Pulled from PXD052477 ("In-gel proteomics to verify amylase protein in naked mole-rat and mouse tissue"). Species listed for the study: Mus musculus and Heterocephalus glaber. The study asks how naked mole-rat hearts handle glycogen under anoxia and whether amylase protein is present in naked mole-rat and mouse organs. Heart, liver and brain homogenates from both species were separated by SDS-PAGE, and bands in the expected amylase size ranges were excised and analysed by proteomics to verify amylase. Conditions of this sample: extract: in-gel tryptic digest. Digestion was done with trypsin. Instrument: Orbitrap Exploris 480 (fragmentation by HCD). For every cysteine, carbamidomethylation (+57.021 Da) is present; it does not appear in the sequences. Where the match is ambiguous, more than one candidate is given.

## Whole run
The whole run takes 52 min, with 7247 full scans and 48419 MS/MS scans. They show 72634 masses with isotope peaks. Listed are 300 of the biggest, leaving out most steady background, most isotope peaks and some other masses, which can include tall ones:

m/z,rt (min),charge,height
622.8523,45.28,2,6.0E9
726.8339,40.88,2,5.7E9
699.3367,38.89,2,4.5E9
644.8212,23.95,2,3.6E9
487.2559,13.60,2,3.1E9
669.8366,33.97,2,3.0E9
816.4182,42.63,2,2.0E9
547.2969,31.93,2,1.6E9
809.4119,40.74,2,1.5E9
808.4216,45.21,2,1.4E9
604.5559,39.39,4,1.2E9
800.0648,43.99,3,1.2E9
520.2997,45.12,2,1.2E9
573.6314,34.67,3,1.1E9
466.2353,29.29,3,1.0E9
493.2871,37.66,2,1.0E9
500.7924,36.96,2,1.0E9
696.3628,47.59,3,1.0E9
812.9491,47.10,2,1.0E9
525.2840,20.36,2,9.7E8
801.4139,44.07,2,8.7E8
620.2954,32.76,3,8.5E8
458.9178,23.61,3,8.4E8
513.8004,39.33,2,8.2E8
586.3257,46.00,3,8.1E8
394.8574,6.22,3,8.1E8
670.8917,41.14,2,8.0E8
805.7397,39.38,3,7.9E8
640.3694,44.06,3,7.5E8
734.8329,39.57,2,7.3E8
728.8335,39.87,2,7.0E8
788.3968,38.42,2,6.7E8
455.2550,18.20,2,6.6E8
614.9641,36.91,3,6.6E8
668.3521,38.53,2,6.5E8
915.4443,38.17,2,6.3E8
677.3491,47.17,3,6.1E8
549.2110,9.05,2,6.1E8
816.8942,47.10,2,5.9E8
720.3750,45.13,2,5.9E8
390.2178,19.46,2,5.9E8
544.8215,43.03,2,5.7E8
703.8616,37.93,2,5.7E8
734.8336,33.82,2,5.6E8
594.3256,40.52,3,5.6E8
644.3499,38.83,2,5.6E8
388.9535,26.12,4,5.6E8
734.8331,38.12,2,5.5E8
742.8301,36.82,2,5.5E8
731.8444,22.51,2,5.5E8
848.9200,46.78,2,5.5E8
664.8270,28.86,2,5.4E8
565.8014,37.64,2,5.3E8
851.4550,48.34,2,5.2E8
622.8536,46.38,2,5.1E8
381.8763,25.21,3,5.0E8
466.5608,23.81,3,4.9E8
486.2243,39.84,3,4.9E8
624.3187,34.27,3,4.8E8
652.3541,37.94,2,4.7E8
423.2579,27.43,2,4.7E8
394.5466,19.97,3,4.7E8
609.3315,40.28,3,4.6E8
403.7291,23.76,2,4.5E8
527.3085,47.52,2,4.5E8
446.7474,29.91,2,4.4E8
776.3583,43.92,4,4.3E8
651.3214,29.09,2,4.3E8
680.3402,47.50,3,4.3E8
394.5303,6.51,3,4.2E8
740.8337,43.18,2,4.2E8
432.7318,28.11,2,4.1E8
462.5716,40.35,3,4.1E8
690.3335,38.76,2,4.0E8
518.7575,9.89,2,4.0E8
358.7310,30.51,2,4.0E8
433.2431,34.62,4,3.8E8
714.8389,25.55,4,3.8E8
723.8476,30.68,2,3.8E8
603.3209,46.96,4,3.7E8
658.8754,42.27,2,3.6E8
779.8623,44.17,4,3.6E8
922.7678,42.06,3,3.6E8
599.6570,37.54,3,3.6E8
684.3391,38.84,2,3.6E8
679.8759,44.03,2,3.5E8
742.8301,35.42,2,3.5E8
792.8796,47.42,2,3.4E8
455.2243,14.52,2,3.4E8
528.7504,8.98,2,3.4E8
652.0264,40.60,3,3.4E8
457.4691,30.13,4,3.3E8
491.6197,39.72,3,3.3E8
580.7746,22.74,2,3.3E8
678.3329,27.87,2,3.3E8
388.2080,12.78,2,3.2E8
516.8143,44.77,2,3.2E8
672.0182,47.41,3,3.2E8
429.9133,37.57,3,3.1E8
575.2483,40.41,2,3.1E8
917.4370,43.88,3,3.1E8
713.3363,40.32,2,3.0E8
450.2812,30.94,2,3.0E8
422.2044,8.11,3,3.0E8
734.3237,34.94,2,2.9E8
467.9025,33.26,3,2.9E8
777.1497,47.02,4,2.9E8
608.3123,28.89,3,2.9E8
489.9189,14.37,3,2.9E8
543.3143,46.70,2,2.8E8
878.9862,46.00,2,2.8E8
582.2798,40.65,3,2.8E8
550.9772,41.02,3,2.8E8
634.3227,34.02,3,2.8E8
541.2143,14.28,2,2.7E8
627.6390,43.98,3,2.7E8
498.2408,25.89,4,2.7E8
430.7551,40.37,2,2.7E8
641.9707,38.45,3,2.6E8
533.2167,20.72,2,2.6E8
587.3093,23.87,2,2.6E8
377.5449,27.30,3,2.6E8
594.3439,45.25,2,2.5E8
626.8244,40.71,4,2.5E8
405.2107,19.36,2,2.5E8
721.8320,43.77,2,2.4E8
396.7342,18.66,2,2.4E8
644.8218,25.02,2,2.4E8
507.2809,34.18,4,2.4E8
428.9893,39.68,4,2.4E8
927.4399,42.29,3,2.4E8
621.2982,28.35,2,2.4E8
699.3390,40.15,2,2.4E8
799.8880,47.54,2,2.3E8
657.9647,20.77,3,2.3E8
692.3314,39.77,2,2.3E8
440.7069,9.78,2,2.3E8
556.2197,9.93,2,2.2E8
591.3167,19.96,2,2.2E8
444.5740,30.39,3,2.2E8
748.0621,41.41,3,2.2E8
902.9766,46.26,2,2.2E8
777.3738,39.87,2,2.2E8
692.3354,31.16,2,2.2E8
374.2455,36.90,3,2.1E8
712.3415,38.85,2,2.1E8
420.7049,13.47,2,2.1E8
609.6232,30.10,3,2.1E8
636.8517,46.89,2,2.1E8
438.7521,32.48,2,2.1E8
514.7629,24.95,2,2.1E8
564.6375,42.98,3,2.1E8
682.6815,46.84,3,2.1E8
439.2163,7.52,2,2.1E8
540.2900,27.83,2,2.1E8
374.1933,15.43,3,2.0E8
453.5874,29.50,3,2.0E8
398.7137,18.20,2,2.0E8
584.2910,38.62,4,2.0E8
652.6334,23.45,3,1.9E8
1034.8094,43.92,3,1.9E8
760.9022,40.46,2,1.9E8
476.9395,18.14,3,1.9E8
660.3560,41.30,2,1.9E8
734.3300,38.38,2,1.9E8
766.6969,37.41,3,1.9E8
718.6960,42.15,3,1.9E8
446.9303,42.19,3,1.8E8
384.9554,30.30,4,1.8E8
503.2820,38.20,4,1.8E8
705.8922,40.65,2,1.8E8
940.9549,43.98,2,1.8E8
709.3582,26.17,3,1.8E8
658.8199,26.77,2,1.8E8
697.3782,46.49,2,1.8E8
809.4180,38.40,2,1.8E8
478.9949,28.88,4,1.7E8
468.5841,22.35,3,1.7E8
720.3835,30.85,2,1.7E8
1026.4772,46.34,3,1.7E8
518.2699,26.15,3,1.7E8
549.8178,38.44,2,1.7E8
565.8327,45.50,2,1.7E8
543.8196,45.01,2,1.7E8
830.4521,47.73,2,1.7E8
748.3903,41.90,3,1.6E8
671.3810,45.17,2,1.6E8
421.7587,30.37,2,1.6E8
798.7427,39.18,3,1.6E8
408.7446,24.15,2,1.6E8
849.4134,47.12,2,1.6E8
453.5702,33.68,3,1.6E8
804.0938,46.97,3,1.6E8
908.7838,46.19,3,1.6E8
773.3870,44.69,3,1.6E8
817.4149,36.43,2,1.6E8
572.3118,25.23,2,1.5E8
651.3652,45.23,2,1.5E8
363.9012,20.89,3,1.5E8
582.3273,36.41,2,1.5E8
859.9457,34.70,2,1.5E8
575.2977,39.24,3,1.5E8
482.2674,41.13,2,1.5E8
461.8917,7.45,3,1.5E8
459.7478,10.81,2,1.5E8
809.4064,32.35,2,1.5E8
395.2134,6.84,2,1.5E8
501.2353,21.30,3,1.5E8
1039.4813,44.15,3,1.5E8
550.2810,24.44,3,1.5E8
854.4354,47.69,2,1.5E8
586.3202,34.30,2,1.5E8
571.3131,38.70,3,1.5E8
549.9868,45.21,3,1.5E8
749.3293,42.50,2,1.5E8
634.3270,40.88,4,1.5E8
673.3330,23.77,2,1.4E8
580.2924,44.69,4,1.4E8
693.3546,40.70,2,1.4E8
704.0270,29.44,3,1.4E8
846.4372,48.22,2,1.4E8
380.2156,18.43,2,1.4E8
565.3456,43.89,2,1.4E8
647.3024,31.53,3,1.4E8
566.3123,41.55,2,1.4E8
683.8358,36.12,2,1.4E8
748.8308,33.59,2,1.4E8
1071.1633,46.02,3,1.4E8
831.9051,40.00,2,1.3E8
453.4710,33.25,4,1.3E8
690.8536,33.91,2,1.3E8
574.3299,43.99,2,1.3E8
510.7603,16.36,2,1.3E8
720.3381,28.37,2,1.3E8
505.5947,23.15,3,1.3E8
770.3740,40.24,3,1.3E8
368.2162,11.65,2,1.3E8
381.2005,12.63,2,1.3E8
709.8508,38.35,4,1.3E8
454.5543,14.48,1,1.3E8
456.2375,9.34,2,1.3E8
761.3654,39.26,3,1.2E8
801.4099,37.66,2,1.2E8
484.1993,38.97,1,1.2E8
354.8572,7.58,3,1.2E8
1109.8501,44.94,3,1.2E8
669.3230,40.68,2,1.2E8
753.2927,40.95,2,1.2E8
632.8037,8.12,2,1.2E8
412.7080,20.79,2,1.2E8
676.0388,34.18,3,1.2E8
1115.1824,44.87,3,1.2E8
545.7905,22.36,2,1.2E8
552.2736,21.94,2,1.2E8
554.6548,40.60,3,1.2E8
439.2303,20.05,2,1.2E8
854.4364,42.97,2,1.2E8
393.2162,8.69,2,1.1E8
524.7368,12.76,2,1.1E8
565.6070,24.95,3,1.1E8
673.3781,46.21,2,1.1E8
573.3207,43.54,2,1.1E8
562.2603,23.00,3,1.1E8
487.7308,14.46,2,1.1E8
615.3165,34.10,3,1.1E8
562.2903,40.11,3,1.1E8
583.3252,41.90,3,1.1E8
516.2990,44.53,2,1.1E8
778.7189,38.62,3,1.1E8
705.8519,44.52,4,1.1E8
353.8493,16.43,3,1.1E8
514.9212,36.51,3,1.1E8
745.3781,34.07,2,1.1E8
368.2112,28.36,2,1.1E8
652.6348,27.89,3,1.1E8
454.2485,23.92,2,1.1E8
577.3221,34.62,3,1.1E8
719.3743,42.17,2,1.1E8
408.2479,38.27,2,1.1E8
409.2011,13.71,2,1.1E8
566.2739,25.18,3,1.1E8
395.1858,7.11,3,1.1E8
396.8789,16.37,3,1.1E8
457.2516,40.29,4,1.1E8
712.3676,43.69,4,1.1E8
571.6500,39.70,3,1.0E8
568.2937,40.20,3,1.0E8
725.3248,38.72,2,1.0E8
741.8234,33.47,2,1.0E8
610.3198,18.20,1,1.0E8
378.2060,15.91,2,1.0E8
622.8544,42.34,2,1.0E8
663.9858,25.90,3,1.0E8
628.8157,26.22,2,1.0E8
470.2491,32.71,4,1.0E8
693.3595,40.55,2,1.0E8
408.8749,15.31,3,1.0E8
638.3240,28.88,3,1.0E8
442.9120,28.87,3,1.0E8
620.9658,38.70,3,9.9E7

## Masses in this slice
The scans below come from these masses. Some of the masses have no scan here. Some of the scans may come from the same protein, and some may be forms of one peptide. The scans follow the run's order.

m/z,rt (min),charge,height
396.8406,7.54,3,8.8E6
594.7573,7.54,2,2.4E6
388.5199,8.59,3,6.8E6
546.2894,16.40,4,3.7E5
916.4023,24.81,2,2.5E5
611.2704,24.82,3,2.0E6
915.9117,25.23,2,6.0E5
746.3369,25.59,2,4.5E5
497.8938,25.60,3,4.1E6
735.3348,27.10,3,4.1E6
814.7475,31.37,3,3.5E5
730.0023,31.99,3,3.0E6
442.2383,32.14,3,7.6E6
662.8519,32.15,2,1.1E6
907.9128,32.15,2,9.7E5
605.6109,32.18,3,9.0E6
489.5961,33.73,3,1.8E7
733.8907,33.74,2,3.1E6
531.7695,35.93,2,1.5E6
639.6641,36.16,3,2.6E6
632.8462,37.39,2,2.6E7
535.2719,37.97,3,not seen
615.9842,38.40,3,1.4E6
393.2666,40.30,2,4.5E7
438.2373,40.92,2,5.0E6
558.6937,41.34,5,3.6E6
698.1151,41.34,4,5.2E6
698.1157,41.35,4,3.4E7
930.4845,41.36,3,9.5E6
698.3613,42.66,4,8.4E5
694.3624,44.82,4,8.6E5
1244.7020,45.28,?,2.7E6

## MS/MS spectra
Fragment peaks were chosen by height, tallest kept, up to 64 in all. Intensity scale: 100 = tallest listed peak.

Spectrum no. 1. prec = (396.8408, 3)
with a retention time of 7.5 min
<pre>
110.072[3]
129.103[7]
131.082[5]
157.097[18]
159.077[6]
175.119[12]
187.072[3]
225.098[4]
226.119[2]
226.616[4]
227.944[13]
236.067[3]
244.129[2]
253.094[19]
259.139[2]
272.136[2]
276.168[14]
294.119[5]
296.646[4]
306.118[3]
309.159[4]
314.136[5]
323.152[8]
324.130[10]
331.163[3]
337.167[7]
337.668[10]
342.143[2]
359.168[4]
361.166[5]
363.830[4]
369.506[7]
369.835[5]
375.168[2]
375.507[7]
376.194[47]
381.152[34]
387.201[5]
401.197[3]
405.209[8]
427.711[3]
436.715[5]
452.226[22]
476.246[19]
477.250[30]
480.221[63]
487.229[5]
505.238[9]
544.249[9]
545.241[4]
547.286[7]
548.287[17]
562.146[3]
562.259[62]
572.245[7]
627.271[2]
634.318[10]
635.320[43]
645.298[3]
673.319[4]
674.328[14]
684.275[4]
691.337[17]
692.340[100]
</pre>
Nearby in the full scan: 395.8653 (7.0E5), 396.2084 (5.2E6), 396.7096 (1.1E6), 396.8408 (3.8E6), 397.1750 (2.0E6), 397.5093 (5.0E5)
Fragment annotation:
175.119,y1
376.194,y3
505.238,y4
562.259,y5
253.094,b2
324.130,b3
381.152,b4
480.221,b5
684.275,b7
272.136,y2-17
359.168,y3-17
487.229,y4-18
544.249,y5-18
645.298,y6-64
306.118,b3-18
225.098,a2
452.226,a5
375.507,p-64^3+
375.168,AGVM[Oxidation] internal
110.072,immonium H
Likeliest peptide: DHAGVM[Oxidation]GESNR
Conf.: 99%
From: Rap1 GTPase-GDP dissociation stimulator 1 (Rap1gds1, E9Q912, Mus musculus)

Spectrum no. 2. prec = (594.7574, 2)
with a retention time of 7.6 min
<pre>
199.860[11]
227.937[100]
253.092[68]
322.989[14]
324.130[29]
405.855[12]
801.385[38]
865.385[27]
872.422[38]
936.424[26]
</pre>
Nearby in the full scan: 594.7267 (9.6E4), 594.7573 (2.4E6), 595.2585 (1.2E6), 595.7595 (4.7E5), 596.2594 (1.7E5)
Fragment annotation:
865.385,y8
936.424,y9
253.092,b2
324.130,b3
801.385,y8-64
872.422,y9-64
Likeliest peptide: DHAGVM[Oxidation]GESNR
Conf.: 60%
Alternative assignments: none of these (40%)
From: Rap1 GTPase-GDP dissociation stimulator 1 (Rap1gds1, E9Q912, Mus musculus), if the peptide is right

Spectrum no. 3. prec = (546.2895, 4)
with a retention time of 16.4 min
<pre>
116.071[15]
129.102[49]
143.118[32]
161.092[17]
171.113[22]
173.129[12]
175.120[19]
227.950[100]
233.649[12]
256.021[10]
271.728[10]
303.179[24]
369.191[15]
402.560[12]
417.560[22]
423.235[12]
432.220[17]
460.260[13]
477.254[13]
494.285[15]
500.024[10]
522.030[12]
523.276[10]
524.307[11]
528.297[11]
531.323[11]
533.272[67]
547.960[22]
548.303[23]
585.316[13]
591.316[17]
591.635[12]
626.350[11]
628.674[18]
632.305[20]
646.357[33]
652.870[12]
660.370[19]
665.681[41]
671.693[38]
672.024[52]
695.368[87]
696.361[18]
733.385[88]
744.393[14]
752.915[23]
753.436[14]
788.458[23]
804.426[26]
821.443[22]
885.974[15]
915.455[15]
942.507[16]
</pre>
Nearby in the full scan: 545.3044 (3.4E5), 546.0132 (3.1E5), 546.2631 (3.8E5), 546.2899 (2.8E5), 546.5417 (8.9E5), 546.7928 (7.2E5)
Fragment annotation:
175.120,y1
303.179,y2
432.220,y3
533.272,y4
646.357,y5
733.385,y6
804.426,y7
494.285,b4
369.191,b6^2+
417.560,b11^3+
915.455,y8-17
477.254,b4-17
Likeliest peptide: LRSHENKSVAQQASLTEQR
Conf.: 99%
From: Rap1 GTPase-GDP dissociation stimulator 1 (Rap1gds1, E9Q912, Mus musculus)

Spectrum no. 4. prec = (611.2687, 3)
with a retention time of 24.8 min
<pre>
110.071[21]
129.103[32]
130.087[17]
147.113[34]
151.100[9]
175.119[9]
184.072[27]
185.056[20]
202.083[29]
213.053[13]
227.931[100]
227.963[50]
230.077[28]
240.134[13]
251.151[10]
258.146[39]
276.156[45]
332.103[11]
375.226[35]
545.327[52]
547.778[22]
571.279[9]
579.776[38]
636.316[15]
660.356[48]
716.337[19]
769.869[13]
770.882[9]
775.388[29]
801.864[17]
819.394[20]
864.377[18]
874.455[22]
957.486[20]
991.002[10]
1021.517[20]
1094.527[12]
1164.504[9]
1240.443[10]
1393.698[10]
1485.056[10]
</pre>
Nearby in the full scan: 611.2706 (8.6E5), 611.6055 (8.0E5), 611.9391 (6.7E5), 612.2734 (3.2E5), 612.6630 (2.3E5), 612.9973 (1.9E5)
Fragment annotation:
147.113,y1
276.156,y2
375.226,y3
545.327,y5
660.356,y6
775.388,y7
874.455,y8
579.776,y10^2+
636.316,y11^2+
716.337,y12^2+
801.864,y14^2+
230.077,b2
129.103,y1-18
130.087,y1-17
258.146,y2-18
957.486,y9-64
547.778,y10-64^2+
769.869,y14-64^2+
213.053,b2-17
202.083,a2
251.151,IH internal
332.103,GNC internal
110.071,immonium H
Likeliest peptide: NDGNCIHM[Oxidation]VDN[Deamidated]GIVEK
Conf.: 98%
From: Rap1 GTPase-GDP dissociation stimulator 1 (Rap1gds1, E9Q912, Mus musculus)

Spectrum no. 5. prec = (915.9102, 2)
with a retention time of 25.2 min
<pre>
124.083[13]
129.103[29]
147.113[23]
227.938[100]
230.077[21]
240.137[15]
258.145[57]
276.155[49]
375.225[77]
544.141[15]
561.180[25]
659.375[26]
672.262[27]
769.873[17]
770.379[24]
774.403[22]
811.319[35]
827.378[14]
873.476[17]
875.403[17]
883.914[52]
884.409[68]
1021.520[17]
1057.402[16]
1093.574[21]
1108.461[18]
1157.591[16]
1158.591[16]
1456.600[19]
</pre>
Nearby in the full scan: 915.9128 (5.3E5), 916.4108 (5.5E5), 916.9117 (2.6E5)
Compared with scan 4, the neutral mass is about 0.98 Da lighter. Recurring here: scan 4's b2, y1, y2 and y3. Moved by the same mass: that scan's y6 to 659.375, y7 to 774.403, y8 to 873.476.
Fragment annotation:
147.113,y1
276.155,y2
375.225,y3
659.375,y6
774.403,y7
873.476,y8
230.077,b2
561.180,b5
811.319,b7
672.262,b12^2+
1456.600,b13
129.103,y1-18
258.145,y2-18
1093.574,y10-64
544.141,b5-17
883.914,p-64^2+
884.409,p-64^2+ iso1
Likeliest peptide: NDGNCIHM[Oxidation]VDNGIVEK
Conf.: 99%
From: Rap1 GTPase-GDP dissociation stimulator 1 (Rap1gds1, E9Q912, Mus musculus)

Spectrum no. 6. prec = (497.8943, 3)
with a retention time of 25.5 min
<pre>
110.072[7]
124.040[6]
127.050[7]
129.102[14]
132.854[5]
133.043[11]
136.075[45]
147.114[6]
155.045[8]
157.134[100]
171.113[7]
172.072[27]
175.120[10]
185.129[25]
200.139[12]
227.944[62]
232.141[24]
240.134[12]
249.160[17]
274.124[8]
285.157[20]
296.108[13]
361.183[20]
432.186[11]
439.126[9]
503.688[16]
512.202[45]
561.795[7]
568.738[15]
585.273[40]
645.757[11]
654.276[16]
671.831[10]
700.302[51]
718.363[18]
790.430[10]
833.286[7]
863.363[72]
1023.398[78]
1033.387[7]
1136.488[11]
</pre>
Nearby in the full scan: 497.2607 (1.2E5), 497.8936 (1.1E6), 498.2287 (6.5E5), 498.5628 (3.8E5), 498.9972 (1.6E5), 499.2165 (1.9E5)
Fragment annotation:
175.120,y1
232.141,y2
361.183,y3
585.273,y5
700.302,y6
863.363,y7
432.186,y7^2+
1023.398,y8
512.202,y8^2+
1136.488,y9
568.738,y9^2+
654.276,y11^2+
185.129,b2
503.688,y8-17^2+
645.757,y11-17^2+
157.134,a2
171.113,LG internal
172.072,GN internal
274.124,IC internal
285.157,LGN internal
439.126,CYD internal
110.072,immonium H
133.043,immonium C(cam)
136.075,immonium Y
Likeliest peptide: ALGNICYDSHEGR
Conf.: 99%
From: Rap1 GTPase-GDP dissociation stimulator 1 (Rap1gds1, E9Q912, Mus musculus)

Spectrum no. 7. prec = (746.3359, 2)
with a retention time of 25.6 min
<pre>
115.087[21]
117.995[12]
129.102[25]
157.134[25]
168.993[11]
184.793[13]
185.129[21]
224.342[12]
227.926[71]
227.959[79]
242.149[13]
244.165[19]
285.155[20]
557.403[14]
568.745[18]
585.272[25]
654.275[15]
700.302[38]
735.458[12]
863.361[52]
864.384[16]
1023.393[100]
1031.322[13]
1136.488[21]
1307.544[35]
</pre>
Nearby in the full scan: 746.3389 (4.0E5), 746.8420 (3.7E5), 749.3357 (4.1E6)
The same neutral mass as scan 6, at another charge and at about the same time. The peaks in common include scan 6's b2, y5, y6, y7, y8, y9, y9^2+ and y11^2+.
Fragment annotation:
585.272,y5
700.302,y6
863.361,y7
1023.393,y8
1136.488,y9
568.745,y9^2+
1307.544,y11
654.275,y11^2+
185.129,b2
242.149,b3
157.134,a2
285.155,LGN internal
Likeliest peptide: ALGNICYDSHEGR
Conf.: 99%
From: Rap1 GTPase-GDP dissociation stimulator 1 (Rap1gds1, E9Q912, Mus musculus)

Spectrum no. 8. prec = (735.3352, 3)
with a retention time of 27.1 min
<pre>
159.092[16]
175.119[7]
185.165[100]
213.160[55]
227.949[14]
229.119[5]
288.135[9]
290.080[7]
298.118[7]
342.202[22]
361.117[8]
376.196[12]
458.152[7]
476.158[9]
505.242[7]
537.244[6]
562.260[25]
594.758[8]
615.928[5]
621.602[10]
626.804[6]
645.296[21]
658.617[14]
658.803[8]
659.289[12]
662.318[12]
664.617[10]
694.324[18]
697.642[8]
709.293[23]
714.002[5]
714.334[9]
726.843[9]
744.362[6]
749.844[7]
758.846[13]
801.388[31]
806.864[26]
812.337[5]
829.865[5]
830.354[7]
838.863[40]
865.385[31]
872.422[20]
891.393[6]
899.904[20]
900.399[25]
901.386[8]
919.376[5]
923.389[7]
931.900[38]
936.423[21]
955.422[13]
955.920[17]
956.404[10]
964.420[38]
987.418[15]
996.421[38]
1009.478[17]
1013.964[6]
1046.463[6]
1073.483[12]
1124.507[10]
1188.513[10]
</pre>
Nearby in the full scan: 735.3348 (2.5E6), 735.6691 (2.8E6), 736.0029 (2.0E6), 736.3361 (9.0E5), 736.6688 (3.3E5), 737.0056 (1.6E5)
Against scan 1, the neutral mass is about 1015.48 Da heavier. Recurring here: scan 1's y1, y3, y4 and y5.
Fragment annotation:
175.119,y1
376.196,y3
505.242,y4
562.260,y5
709.293,y6
865.385,y8
936.423,y9
1073.483,y10
537.244,y10^2+
1188.513,y11
594.758,y11^2+
658.803,y12^2+
694.324,y13^2+
758.846,y14^2+
838.863,y15^2+
931.900,y16^2+
621.602,y16^3+
996.421,y17^2+
664.617,y17^3+
697.642,y18^3+
213.160,b2
342.202,b3
645.296,y6-64
744.362,y7-64
801.388,y8-64
872.422,y9-64
1009.478,y10-64
1124.507,y11-64
626.804,y12-64^2+
726.843,y14-64^2+
749.844,y14-18^2+
806.864,y15-64^2+
829.865,y15-18^2+
830.354,y15-17^2+
899.904,y16-64^2+
923.389,y16-17^2+
964.420,y17-64^2+
987.418,y17-18^2+
185.165,a2
714.002,p-64^3+
229.119,VE internal
290.080,CE internal
361.117,CEA internal
458.152,EWC-18 internal
476.158,EWC internal
159.092,immonium W
714.334,p-64^3+ iso1
900.399,y16-64^2+ iso1
Likeliest peptide: LVEWCEAKDHAGVM[Oxidation]GESNR
Conf.: 99%
From: Rap1 GTPase-GDP dissociation stimulator 1 (Rap1gds1, E9Q912, Mus musculus)

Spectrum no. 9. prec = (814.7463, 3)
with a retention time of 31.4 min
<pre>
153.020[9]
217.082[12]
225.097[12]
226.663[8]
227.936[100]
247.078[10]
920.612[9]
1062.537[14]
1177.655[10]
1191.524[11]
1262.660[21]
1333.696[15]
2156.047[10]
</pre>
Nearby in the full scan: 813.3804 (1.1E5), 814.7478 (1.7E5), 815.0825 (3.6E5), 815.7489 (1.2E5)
Fragment annotation:
1062.537,y9
1262.660,y11
1333.696,y12
225.097,b2
217.082,y2-18
Likeliest peptide: SHENKSVAQQASLTEQRLTVES
Conf.: 60%
Alternative assignments: none of these (40%)
From: Rap1 GTPase-GDP dissociation stimulator 1 (Rap1gds1, E9Q912, Mus musculus), if the peptide is right

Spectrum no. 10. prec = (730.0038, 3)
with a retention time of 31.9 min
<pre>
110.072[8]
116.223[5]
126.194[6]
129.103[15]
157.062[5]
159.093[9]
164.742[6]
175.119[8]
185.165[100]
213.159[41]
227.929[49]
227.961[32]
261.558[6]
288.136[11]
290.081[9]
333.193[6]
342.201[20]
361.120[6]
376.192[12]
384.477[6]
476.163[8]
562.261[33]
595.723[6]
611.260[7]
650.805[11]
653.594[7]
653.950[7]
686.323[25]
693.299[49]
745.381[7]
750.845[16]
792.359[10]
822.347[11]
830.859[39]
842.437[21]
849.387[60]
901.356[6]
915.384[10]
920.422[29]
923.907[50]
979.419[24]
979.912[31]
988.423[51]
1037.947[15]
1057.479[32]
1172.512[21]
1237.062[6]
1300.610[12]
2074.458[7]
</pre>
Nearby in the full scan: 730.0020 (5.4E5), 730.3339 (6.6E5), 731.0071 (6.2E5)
Against scan 8, this peptide measures about 15.99 Da lighter. Shared peaks include that scan's b2, b3, y1, y3 and y5. Moved by the same mass: scan 8's y6 to 693.299, y8 to 849.387, y9 to 920.422, y10 to 1057.479, y11 to 1172.512.
Fragment annotation:
175.119,y1
376.192,y3
562.261,y5
693.299,y6
792.359,y7
849.387,y8
920.422,y9
1057.479,y10
1172.512,y11
1300.610,y12
650.805,y12^2+
686.323,y13^2+
750.845,y14^2+
830.859,y15^2+
923.907,y16^2+
988.423,y17^2+
1037.947,y18^2+
213.159,b2
342.201,b3
822.347,y15-17^2+
915.384,y16-17^2+
979.419,y17-18^2+
979.912,y17-17^2+
185.165,a2
288.136,GVM internal
290.081,CE internal
361.120,CEA internal
110.072,immonium H
159.093,immonium W
Likeliest peptide: LVEWCEAKDHAGVMGESNR
Conf.: 99%
From: Rap1 GTPase-GDP dissociation stimulator 1 (Rap1gds1, E9Q912, Mus musculus)

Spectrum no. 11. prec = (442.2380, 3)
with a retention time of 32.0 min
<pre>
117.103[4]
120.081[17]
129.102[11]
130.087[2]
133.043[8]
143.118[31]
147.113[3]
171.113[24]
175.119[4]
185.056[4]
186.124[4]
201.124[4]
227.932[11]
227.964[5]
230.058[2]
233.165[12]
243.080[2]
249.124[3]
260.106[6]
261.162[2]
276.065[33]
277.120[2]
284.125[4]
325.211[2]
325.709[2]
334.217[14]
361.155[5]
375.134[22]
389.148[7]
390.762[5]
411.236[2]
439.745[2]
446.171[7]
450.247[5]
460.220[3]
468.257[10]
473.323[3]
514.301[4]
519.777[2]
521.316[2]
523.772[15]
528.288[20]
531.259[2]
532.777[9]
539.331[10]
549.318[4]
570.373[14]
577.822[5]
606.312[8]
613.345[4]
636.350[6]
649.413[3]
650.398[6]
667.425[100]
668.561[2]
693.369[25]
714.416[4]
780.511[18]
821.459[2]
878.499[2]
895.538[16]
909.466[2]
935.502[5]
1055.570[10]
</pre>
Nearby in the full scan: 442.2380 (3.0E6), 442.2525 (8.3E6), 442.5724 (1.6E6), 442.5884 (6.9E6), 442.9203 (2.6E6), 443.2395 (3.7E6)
Fragment annotation:
175.119,y1
450.247,y3
549.318,y4
636.350,y5
693.369,y6
821.459,y7
411.236,y7^2+
878.499,y8
439.745,y8^2+
935.502,y9
468.257,y9^2+
532.777,y10^2+
606.312,y11^2+
261.162,b2
523.772,y10-18^2+
233.165,a2
120.081,immonium F
Likeliest peptide: LFEGGKGSVFQR
Conf.: 99%
From: Rap1 GTPase-GDP dissociation stimulator 1 (Rap1gds1, E9Q912, Mus musculus)
Likely also present: VAVCDIPPRGLK, charge 3, m/z 442.25; its peaks: y1 147.113, b2 171.113, y4 473.323, y5 570.373, y6 667.425, y7 780.511, y8 895.538, y9 1055.570

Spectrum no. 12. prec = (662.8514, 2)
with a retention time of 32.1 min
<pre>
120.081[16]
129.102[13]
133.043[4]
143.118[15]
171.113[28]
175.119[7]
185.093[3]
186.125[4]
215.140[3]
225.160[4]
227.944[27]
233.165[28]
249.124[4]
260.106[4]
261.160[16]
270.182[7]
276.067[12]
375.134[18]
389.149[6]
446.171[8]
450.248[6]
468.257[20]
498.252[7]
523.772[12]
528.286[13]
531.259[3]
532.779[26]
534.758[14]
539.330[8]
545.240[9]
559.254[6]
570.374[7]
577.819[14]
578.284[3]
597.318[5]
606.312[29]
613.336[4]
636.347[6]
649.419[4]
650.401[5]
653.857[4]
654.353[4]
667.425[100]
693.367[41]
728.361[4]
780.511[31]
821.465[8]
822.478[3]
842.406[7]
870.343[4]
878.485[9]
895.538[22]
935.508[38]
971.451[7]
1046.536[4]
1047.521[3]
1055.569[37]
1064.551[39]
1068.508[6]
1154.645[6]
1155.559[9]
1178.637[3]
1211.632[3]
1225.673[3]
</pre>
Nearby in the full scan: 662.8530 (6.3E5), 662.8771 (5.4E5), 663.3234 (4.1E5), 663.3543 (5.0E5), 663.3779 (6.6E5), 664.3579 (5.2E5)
The same neutral mass as scan 11, in a different charge state and at about the same time. The peaks in common include scan 11's y5, y6, y7, y8, y9, y9^2+, y10^2+ and y11^2+.
Fragment annotation:
175.119,y1
450.248,y3
636.347,y5
693.367,y6
821.465,y7
878.485,y8
935.508,y9
468.257,y9^2+
1064.551,y10
532.779,y10^2+
606.312,y11^2+
261.160,b2
1046.536,y10-18
1047.521,y10-17
523.772,y10-18^2+
233.165,a2
120.081,immonium F
Likeliest peptide: LFEGGKGSVFQR
Conf.: 90%
From: Rap1 GTPase-GDP dissociation stimulator 1 (Rap1gds1, E9Q912, Mus musculus)
Likely also present: VAVCDIPPRGLK, charge 2, m/z 662.87; its peaks: b2 171.113, b3 270.182, b5 545.240, y5 570.374, y6 667.425, y7 780.511, y8 895.538, y9 1055.569, b11 1178.637, y11 1225.673

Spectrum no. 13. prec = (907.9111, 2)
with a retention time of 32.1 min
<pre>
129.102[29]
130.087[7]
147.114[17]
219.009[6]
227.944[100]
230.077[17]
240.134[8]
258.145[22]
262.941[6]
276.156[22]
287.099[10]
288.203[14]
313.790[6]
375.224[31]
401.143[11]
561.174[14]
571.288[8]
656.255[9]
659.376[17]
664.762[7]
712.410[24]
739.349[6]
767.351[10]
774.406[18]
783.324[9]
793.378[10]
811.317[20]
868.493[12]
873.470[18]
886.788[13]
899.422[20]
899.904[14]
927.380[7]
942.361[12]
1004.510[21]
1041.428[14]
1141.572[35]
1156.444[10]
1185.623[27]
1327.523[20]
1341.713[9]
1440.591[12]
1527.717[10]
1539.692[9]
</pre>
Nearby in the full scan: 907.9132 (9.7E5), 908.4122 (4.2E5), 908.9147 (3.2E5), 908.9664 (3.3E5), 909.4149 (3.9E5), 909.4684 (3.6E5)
Relative to scan 5, the neutral mass is about 16.00 Da lighter. Shared peaks include that scan's b5, b7, y1, y2, y3, y6, y7 and y8. Moved by the same mass: scan 5's b13 to 1440.591.
Fragment annotation:
147.114,y1
276.156,y2
375.224,y3
659.376,y6
774.406,y7
873.470,y8
1004.510,y9
1141.572,y10
571.288,y10^2+
793.378,y14^2+
230.077,b2
287.099,b3
401.143,b4
561.174,b5
811.317,b7
942.361,b8
1041.428,b9
1156.444,b10
1327.523,b12
1440.591,b13
129.102,y1-18
130.087,y1-17
258.145,y2-18
656.255,b6-18
783.324,a7
Likeliest peptide: NDGNCIHMVDNGIVEK
Conf.: 99%
From: Rap1 GTPase-GDP dissociation stimulator 1 (Rap1gds1, E9Q912, Mus musculus)

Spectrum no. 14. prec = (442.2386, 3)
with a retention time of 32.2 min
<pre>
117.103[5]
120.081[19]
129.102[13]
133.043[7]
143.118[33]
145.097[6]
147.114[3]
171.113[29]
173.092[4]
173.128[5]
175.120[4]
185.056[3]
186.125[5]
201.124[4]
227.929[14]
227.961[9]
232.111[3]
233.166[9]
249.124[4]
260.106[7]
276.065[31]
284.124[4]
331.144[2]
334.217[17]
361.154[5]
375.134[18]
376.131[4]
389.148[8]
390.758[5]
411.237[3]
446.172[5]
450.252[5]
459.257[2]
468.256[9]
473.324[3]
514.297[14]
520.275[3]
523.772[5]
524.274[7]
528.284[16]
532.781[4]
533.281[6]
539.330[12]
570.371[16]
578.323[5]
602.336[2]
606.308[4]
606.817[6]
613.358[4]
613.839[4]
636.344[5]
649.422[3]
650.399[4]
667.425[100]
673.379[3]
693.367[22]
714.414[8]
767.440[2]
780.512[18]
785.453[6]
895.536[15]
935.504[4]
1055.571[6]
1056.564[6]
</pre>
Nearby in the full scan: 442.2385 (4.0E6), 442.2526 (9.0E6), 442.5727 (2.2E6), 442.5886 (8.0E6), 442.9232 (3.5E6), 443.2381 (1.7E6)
Same precursor as scan 11 and at about the same time. Shared peaks include that scan's y3, y5, y6, y7^2+, y9, y9^2+, y10^2+ and y11^2+.
Fragment annotation:
175.120,y1
450.252,y3
636.344,y5
693.367,y6
411.237,y7^2+
935.504,y9
468.256,y9^2+
532.781,y10^2+
606.308,y11^2+
459.257,y9-18^2+
523.772,y10-18^2+
524.274,y10-17^2+
233.166,a2
120.081,immonium F
Likeliest peptide: LFEGGKGSVFQR
Conf.: 99%
From: Rap1 GTPase-GDP dissociation stimulator 1 (Rap1gds1, E9Q912, Mus musculus)
Likely also present: VAVCDIPPRGLK, charge 3, m/z 442.25; its peaks: y1 147.114, b2 171.113, y5 570.371, y6 667.425, y7 780.512, y8 895.536, y9 1055.571

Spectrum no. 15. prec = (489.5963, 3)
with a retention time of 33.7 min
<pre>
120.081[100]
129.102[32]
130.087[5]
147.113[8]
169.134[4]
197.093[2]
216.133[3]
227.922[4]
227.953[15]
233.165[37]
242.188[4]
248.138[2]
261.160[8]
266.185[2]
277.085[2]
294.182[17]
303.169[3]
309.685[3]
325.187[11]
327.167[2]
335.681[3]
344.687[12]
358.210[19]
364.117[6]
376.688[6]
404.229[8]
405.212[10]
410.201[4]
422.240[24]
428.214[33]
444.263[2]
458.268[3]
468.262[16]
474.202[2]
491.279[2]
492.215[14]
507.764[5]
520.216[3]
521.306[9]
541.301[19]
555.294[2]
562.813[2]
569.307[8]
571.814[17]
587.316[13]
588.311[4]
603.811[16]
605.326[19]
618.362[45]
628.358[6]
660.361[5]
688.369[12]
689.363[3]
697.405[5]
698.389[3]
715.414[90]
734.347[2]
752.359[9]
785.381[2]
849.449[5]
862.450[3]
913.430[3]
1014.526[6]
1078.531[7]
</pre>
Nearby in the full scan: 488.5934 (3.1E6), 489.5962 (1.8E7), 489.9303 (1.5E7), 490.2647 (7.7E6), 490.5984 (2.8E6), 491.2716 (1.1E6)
Fragment annotation:
147.113,y1
294.182,y2
422.240,y3
521.306,y4
618.362,y5
309.685,y5^2+
715.414,y6
358.210,y6^2+
862.450,y7
1078.531,y9
603.811,y10^2+
660.361,y11^2+
261.160,b2
605.326,b5
303.169,b5^2+
752.359,b6
376.688,b6^2+
129.102,y1-18
130.087,y1-17
404.229,y3-18
405.212,y3-17
698.389,y6-17
1014.526,y9-64
571.814,y10-64^2+
628.358,y11-64^2+
587.316,b5-18
588.311,b5-17
688.369,b6-64
734.347,b6-18
233.165,a2
468.262,p-64^3+
216.133,KS internal
242.188,LK internal
277.085,EM[Oxidation] internal
325.187,PVQ internal
364.117,SEM[Oxidation] internal
492.215,KSEM[Oxidation] internal
569.307,PPVQF internal
120.081,immonium F
Likeliest peptide: FLKSEM[Oxidation]PPVQFK
Conf.: 99%
From: Rap1 GTPase-GDP dissociation stimulator 1 (Rap1gds1, E9Q912, Mus musculus)

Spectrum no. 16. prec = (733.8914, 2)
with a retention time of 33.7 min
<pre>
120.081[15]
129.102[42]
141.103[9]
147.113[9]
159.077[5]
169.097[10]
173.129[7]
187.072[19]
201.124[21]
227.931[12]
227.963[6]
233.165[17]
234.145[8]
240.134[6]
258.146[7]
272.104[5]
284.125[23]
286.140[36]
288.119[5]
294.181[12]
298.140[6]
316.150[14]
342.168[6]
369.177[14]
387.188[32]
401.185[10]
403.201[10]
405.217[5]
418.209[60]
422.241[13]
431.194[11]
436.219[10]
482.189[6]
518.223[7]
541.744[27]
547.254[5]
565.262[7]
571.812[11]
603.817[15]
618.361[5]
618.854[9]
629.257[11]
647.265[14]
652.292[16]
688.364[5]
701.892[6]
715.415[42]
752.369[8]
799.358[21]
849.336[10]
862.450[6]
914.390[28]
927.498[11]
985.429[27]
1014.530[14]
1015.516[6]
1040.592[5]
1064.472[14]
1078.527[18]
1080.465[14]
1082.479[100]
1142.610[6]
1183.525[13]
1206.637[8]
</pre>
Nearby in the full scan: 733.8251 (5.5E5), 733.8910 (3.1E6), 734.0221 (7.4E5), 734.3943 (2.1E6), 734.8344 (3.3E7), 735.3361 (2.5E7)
The same neutral mass as scan 15, at another charge and at about the same time. The peaks in common include that scan's y1, y2, y3, y5, y6, y7, y9 and y10^2+.
Fragment annotation:
147.113,y1
294.181,y2
422.241,y3
618.361,y5
715.415,y6
862.450,y7
1078.527,y9
1206.637,y10
603.817,y10^2+
752.369,b6
129.102,y1-18
405.217,y3-17
927.498,y8-64
1014.530,y9-64
571.812,y10-64^2+
688.364,b6-64
233.165,a2
701.892,p-64^2+
120.081,immonium F
Likeliest peptide: FLKSEM[Oxidation]PPVQFK
Conf.: 99%
From: Rap1 GTPase-GDP dissociation stimulator 1 (Rap1gds1, E9Q912, Mus musculus)

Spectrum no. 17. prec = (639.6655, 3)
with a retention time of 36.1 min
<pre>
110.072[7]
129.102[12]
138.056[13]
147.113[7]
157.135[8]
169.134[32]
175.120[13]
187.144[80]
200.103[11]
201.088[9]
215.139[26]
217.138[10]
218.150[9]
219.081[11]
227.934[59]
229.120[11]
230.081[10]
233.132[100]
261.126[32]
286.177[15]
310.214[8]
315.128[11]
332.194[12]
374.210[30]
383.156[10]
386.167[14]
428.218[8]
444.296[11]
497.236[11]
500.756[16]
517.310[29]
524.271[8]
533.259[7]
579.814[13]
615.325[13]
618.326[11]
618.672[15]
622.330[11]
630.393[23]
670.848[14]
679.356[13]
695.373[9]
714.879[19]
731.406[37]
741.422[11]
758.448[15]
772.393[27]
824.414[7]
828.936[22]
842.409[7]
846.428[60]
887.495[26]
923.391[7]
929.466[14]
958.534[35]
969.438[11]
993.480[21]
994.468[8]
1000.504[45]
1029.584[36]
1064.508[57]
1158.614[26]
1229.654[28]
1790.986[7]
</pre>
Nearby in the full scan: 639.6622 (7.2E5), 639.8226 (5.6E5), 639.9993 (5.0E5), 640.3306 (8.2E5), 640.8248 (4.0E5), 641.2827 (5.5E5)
Fragment annotation:
147.113,y1
218.150,y2
332.194,y3
517.310,y5
630.393,y6
758.448,y7
887.495,y8
958.534,y9
1029.584,y10
1158.614,y11
579.814,y11^2+
1229.654,y12
615.325,y12^2+
679.356,y13^2+
714.879,y14^2+
772.393,y15^2+
828.936,y16^2+
261.126,b2
374.210,b3
129.102,y1-18
741.422,y7-17
670.848,y13-17^2+
310.214,b3-64
695.373,b7-64
824.414,b8-64
233.132,a2
200.103,AQ internal
201.088,AE internal
229.120,ID internal
315.128,DAQ internal
386.167,DAQA internal
428.218,IDAQ internal
Likeliest peptide: M[Oxidation]LIDAQAEAAEQLGKNAK
Conf.: 99%
From: Rap1 GTPase-GDP dissociation stimulator 1 (Rap1gds1, E9Q912, Mus musculus)

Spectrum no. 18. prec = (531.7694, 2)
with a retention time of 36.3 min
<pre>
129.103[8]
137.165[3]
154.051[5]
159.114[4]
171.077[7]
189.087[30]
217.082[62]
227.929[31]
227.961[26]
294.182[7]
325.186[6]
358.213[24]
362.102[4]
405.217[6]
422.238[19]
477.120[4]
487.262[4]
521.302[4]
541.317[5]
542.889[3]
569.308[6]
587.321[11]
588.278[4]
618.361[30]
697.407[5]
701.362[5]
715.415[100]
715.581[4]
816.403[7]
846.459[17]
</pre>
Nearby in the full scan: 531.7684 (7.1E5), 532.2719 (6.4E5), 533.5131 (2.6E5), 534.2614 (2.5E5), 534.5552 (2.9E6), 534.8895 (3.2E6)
Against scan 15, this peptide measures about 404.24 Da lighter. Shared peaks include that scan's y2, y3, y4, y5, y6 and y6^2+.
Fragment annotation:
294.182,y2
422.238,y3
521.302,y4
618.361,y5
715.415,y6
358.213,y6^2+
846.459,y7
217.082,b2
129.103,y1-18
405.217,y3-17
189.087,a2
325.186,PVQ internal
569.308,PPVQF internal
Likeliest peptide: SEMPPVQFK
Conf.: 99%
From: Rap1 GTPase-GDP dissociation stimulator 1 (Rap1gds1, E9Q912, Mus musculus)

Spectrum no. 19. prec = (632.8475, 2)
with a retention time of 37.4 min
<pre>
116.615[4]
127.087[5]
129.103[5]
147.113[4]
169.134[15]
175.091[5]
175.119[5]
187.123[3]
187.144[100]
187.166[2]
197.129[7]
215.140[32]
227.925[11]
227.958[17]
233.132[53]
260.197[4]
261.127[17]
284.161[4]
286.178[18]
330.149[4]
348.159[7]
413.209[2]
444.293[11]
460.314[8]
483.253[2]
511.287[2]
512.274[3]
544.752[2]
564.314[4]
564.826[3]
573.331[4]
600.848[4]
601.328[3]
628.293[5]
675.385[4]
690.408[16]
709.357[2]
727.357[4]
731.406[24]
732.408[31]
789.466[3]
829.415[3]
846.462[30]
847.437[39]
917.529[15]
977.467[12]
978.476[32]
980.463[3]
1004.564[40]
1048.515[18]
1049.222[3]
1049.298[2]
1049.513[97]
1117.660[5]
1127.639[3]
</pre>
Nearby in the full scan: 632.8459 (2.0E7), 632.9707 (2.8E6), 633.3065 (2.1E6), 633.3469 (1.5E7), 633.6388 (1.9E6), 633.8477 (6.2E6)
Fragment annotation:
147.113,y1
260.197,y2
460.314,y4
690.408,y6
789.466,y7
917.529,y9
1004.564,y10
261.127,b2
348.159,b3
129.103,y1-18
197.129,b2-64
284.161,b3-64
330.149,b3-18
511.287,b6-64
233.132,a2
600.848,p-64^2+
Likeliest peptide: M[Oxidation]LSAGVTETVLK
Conf.: 99%
From: Rap1 GTPase-GDP dissociation stimulator 1 (Rap1gds1, E9Q912, Mus musculus)

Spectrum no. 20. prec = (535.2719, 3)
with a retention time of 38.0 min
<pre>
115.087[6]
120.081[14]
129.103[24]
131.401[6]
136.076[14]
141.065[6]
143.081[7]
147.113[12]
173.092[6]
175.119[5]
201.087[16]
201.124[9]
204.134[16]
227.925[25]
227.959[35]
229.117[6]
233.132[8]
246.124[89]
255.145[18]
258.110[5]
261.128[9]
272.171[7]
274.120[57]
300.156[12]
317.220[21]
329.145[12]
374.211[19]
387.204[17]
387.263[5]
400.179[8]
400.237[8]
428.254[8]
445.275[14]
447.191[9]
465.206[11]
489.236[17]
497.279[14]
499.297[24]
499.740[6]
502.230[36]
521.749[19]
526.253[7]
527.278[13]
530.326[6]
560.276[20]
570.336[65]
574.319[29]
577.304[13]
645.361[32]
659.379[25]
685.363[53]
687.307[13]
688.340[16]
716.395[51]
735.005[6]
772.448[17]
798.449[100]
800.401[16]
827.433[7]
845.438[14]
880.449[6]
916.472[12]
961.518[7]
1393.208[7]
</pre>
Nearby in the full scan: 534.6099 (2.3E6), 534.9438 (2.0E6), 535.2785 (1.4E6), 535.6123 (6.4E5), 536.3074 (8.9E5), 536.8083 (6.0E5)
Compared with scan 17, the neutral mass is about 313.18 Da lighter. Recurring here: that scan's b2, b3 and y1. Moved by the same mass: that scan's y5 to 204.134 (y2 here), y6 to 317.220 (y3 here), y7 to 445.275 (y4 here), y8 to 574.319 (y5 here), y9 to 645.361 (y6 here).
Fragment annotation:
147.113,y1
204.134,y2
317.220,y3
445.275,y4
574.319,y5
645.361,y6
716.395,y7
845.438,y8
916.472,y9
261.128,b2
374.211,b3
489.236,b4
560.276,b5
688.340,b6
129.103,y1-18
428.254,y4-17
827.433,y8-18
233.132,a2
300.156,IDA internal
329.145,QAE internal
Likeliest peptide: M[Oxidation]LIDAQAEAAEQLGK
Conf.: 99%
From: Rap1 GTPase-GDP dissociation stimulator 1 (Rap1gds1, E9Q912, Mus musculus)

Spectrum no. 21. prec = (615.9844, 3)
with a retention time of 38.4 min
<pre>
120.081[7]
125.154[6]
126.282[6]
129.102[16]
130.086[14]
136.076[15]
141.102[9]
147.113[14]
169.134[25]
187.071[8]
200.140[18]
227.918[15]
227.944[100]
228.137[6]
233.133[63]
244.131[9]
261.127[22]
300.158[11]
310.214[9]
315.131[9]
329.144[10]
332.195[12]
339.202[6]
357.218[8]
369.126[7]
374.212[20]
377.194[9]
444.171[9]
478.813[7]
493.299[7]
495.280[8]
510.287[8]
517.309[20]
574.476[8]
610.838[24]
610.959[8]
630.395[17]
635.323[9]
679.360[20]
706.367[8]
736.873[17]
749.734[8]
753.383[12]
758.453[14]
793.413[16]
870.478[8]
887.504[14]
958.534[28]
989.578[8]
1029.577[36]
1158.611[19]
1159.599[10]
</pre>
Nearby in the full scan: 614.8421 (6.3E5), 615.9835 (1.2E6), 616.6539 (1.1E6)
Fragment annotation:
147.113,y1
332.195,y3
517.309,y5
630.395,y6
758.453,y7
887.504,y8
958.534,y9
1029.577,y10
1158.611,y11
679.360,y13^2+
736.873,y14^2+
793.413,y15^2+
261.127,b2
374.212,b3
129.102,y1-18
130.086,y1-17
200.140,y2-18
870.478,y8-17
635.323,y12-17^2+
310.214,b3-64
753.383,b7-64
233.133,a2
187.071,DA internal
300.158,IDA internal
315.131,DAQ internal
329.144,AQE internal
444.171,DAQE internal
Likeliest peptide: M[Oxidation]LIDAQEAAEQLGKNAK
Conf.: 99%
From: a variant or close relative of Rap1 GTPase-GDP dissociation stimulator 1 (Rap1gds1, E9Q912, Mus musculus)

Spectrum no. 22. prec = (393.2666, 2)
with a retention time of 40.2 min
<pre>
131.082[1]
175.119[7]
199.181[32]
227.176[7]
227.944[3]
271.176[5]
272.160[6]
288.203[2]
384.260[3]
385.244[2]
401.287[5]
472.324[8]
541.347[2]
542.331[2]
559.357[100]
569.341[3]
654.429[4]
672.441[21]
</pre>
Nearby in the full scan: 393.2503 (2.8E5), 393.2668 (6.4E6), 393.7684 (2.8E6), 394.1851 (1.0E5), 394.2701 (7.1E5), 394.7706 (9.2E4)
Fragment annotation:
175.119,y1
288.203,y2
401.287,y3
472.324,y4
559.357,y5
672.441,y6
227.176,b2
385.244,b4
271.176,y2-17
541.347,y5-18
542.331,y5-17
654.429,y6-18
199.181,a2
384.260,p-18^2+
272.160,LSA internal
Likeliest peptide: LLSALIR
Conf.: 98%
From: Rap1 GTPase-GDP dissociation stimulator 1 (Rap1gds1, E9Q912, Mus musculus) (or a close relative)

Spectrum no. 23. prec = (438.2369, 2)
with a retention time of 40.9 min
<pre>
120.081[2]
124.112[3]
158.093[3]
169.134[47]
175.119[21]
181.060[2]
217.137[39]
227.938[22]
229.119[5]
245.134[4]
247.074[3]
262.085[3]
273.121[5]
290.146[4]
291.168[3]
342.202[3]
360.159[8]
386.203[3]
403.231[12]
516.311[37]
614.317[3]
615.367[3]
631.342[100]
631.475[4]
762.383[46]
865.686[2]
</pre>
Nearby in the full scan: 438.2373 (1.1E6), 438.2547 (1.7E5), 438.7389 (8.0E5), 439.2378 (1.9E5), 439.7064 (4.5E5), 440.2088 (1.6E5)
Fragment annotation:
175.119,y1
290.146,y2
403.231,y3
516.311,y4
631.342,y5
762.383,y6
245.134,b2
360.159,b3
158.093,y1-17
273.121,y2-17
386.203,y3-17
614.317,y5-17
217.137,a2
229.119,DL internal
247.074,MD internal
342.202,DLL internal
Likeliest peptide: LMDLLDR
Conf.: 99%
From: Rap1 GTPase-GDP dissociation stimulator 1 (Rap1gds1, E9Q912, Mus musculus)

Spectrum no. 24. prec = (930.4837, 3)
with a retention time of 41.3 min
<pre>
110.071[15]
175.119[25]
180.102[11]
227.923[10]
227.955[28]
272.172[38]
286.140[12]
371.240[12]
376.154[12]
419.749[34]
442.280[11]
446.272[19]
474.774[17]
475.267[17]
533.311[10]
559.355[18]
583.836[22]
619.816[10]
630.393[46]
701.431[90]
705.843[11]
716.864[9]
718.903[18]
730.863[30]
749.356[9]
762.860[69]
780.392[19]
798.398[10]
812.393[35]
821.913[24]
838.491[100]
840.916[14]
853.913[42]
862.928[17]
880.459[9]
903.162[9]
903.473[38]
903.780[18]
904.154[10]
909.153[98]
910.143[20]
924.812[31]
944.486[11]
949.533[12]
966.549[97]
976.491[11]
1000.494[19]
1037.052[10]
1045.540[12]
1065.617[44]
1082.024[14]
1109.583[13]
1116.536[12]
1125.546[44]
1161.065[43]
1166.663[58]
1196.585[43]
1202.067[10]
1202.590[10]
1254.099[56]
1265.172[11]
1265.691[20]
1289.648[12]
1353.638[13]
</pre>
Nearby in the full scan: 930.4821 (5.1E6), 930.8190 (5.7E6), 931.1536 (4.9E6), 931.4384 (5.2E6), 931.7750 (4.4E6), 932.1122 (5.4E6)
Fragment annotation:
175.119,y1
446.272,y4
559.355,y5
630.393,y6
701.431,y7
838.491,y8
419.749,y8^2+
966.549,y9
1065.617,y10
533.311,y10^2+
1166.663,y11
583.836,y11^2+
718.903,y14^2+
1037.052,y19^2+
1265.172,y23^2+
376.154,b3
1109.583,b9
619.816,b10^2+
1353.638,b11
705.843,b12^2+
762.860,b13^2+
812.393,b14^2+
474.774,y9-18^2+
475.267,y9-17^2+
1289.648,b11-64
853.913,b15-18^2+
909.153,p-64^3+
924.812,p-17^3+
110.071,immonium H
Likeliest peptide: LM[Oxidation]DLLDRHVEDGNVTVQHAALSALR
Conf.: 99%
From: Rap1 GTPase-GDP dissociation stimulator 1 (Rap1gds1, E9Q912, Mus musculus)

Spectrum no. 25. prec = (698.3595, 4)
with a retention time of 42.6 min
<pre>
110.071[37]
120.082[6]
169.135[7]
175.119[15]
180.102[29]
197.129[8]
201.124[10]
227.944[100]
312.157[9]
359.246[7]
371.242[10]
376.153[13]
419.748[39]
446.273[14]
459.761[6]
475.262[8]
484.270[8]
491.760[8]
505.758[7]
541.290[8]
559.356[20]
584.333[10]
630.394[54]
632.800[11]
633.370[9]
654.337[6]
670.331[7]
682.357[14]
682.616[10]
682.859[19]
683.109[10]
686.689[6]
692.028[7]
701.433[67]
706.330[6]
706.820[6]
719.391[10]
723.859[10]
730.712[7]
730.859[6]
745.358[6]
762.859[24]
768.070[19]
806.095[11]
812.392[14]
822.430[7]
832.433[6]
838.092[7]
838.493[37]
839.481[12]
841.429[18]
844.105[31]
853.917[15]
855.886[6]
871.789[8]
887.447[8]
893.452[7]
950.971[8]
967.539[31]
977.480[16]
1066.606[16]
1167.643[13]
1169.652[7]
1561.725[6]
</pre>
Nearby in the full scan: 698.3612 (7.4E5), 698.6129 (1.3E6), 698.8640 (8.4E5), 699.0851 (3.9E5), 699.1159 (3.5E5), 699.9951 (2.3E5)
Against scan 24, the neutral mass is about 0.98 Da heavier. The peaks in common include that scan's b14^2+, y1, y4, y5, y6, y7, y8 and y8^2+. Moved by the same mass, divided by the ion's charge: scan 24's y9 to 967.539, y10 to 1066.606, y11 to 1167.643, y11^2+ to 584.333, y14^2+ to 719.391.
Fragment annotation:
175.119,y1
359.246,y3
446.273,y4
559.356,y5
630.394,y6
701.433,y7
838.493,y8
419.748,y8^2+
967.539,y9
484.270,y9^2+
1066.606,y10
1167.643,y11
584.333,y11^2+
719.391,y14^2+
841.429,y16^2+
692.028,y19^3+
768.070,y21^3+
844.105,y23^3+
376.153,b3
505.758,b8^2+
762.859,b13^2+
812.392,b14^2+
475.262,y9-18^2+
832.433,y16-18^2+
950.971,y18-17^2+
197.129,b2-64
312.157,b3-64
853.917,b15-18^2+
682.357,p-64^4+
201.124,VT internal
110.071,immonium H
Likeliest peptide: LM[Oxidation]DLLDRHVEDGNVTVQ[Deamidated]HAALSALR
Conf.: 99%
From: Rap1 GTPase-GDP dissociation stimulator 1 (Rap1gds1, E9Q912, Mus musculus)

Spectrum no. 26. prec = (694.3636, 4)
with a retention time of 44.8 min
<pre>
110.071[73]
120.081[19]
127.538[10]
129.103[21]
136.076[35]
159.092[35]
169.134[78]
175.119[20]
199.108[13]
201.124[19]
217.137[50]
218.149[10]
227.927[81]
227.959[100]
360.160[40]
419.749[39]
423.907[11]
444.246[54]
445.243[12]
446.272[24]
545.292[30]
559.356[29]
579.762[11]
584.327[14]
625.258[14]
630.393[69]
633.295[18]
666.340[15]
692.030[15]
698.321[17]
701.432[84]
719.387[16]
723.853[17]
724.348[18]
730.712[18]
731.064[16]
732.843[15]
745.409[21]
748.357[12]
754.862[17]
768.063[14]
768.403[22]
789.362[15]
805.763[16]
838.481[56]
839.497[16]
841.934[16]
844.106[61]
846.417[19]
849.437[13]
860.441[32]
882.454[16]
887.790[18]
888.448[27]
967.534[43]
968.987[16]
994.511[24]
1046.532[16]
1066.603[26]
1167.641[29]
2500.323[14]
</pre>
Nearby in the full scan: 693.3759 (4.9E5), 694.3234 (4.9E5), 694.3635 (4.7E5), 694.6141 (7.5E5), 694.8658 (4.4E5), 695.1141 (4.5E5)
Compared with scan 25, this peptide measures about 15.98 Da lighter. The peaks in common include that scan's y9, y10, y11, y11^2+, y14^2+, y19^3+, y21^3+ and y23^3+. Moved by the same mass, divided by the ion's charge: scan 25's b3 to 360.160, b13^2+ to 754.862.
Fragment annotation:
175.119,y1
446.272,y4
559.356,y5
630.393,y6
701.432,y7
838.481,y8
419.749,y8^2+
967.534,y9
1066.603,y10
1167.641,y11
584.327,y11^2+
719.387,y14^2+
692.030,y19^3+
768.063,y21^3+
805.763,y22^3+
844.106,y23^3+
887.790,y24^3+
360.160,b3
994.511,b8
754.862,b13^2+
968.987,b17^2+
768.403,y15-17^2+
882.454,y17-17^2+
846.417,b15-17^2+
217.137,a2
201.124,VT internal
110.071,immonium H
Likeliest peptide: LMDLLDRHVEDGNVTVQ[Deamidated]HAALSALR
Conf.: 99%
From: Rap1 GTPase-GDP dissociation stimulator 1 (Rap1gds1, E9Q912, Mus musculus)

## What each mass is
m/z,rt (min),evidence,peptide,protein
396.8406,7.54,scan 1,DHAGVM[Oxidation]GESNR,Rap1gds1
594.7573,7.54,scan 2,DHAGVM[Oxidation]GESNR (uncertain),"Rap1gds1, if the peptide is right"
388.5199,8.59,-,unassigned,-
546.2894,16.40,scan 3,LRSHENKSVAQQASLTEQR,Rap1gds1
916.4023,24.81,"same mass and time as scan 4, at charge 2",NDGNCIHM[Oxidation]VDN[Deamidated]GIVEK,Rap1gds1
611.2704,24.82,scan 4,NDGNCIHM[Oxidation]VDN[Deamidated]GIVEK,Rap1gds1
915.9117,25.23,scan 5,NDGNCIHM[Oxidation]VDNGIVEK,Rap1gds1
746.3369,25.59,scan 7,ALGNICYDSHEGR,Rap1gds1
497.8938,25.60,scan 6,ALGNICYDSHEGR,Rap1gds1
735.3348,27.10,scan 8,LVEWCEAKDHAGVM[Oxidation]GESNR,Rap1gds1
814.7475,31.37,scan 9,SHENKSVAQQASLTEQRLTVES (uncertain),"Rap1gds1, if the peptide is right"
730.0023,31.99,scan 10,LVEWCEAKDHAGVMGESNR,Rap1gds1
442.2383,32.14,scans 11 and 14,LFEGGKGSVFQR,Rap1gds1
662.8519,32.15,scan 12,LFEGGKGSVFQR,Rap1gds1
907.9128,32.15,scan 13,NDGNCIHMVDNGIVEK,Rap1gds1
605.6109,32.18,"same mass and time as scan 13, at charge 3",NDGNCIHMVDNGIVEK,Rap1gds1
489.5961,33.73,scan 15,FLKSEM[Oxidation]PPVQFK,Rap1gds1
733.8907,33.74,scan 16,FLKSEM[Oxidation]PPVQFK,Rap1gds1
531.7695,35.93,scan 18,SEMPPVQFK,Rap1gds1
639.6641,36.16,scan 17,M[Oxidation]LIDAQAEAAEQLGKNAK,Rap1gds1
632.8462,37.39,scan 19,M[Oxidation]LSAGVTETVLK,Rap1gds1
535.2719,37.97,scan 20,M[Oxidation]LIDAQAEAAEQLGK,Rap1gds1
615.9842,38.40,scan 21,M[Oxidation]LIDAQEAAEQLGKNAK,a variant or close relative of Rap1gds1
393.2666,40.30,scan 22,LLSALIR,Rap1gds1 (or a close relative)
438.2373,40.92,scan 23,LMDLLDR,Rap1gds1
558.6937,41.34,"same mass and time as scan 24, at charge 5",LM[Oxidation]DLLDRHVEDGNVTVQHAALSALR,Rap1gds1
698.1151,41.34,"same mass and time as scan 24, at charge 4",LM[Oxidation]DLLDRHVEDGNVTVQHAALSALR,Rap1gds1
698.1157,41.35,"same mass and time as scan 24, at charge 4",LM[Oxidation]DLLDRHVEDGNVTVQHAALSALR,Rap1gds1
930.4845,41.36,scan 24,LM[Oxidation]DLLDRHVEDGNVTVQHAALSALR,Rap1gds1
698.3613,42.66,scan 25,LM[Oxidation]DLLDRHVEDGNVTVQ[Deamidated]HAALSALR,Rap1gds1
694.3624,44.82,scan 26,LMDLLDRHVEDGNVTVQ[Deamidated]HAALSALR,Rap1gds1
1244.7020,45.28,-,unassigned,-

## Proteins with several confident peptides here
- Scans 1, 3, 4, 5, 6, 7, 8, 10, 11, 12, 13, 14, 15, 16, 17, 18, 19, 20, 21, 22, 23, 24, 25 and 26: 15 peptides of Rap1 GTPase-GDP dissociation stimulator 1 (Rap1gds1, E9Q912, Mus musculus) or of its close relatives. Scans 2 and 9 may belong here too.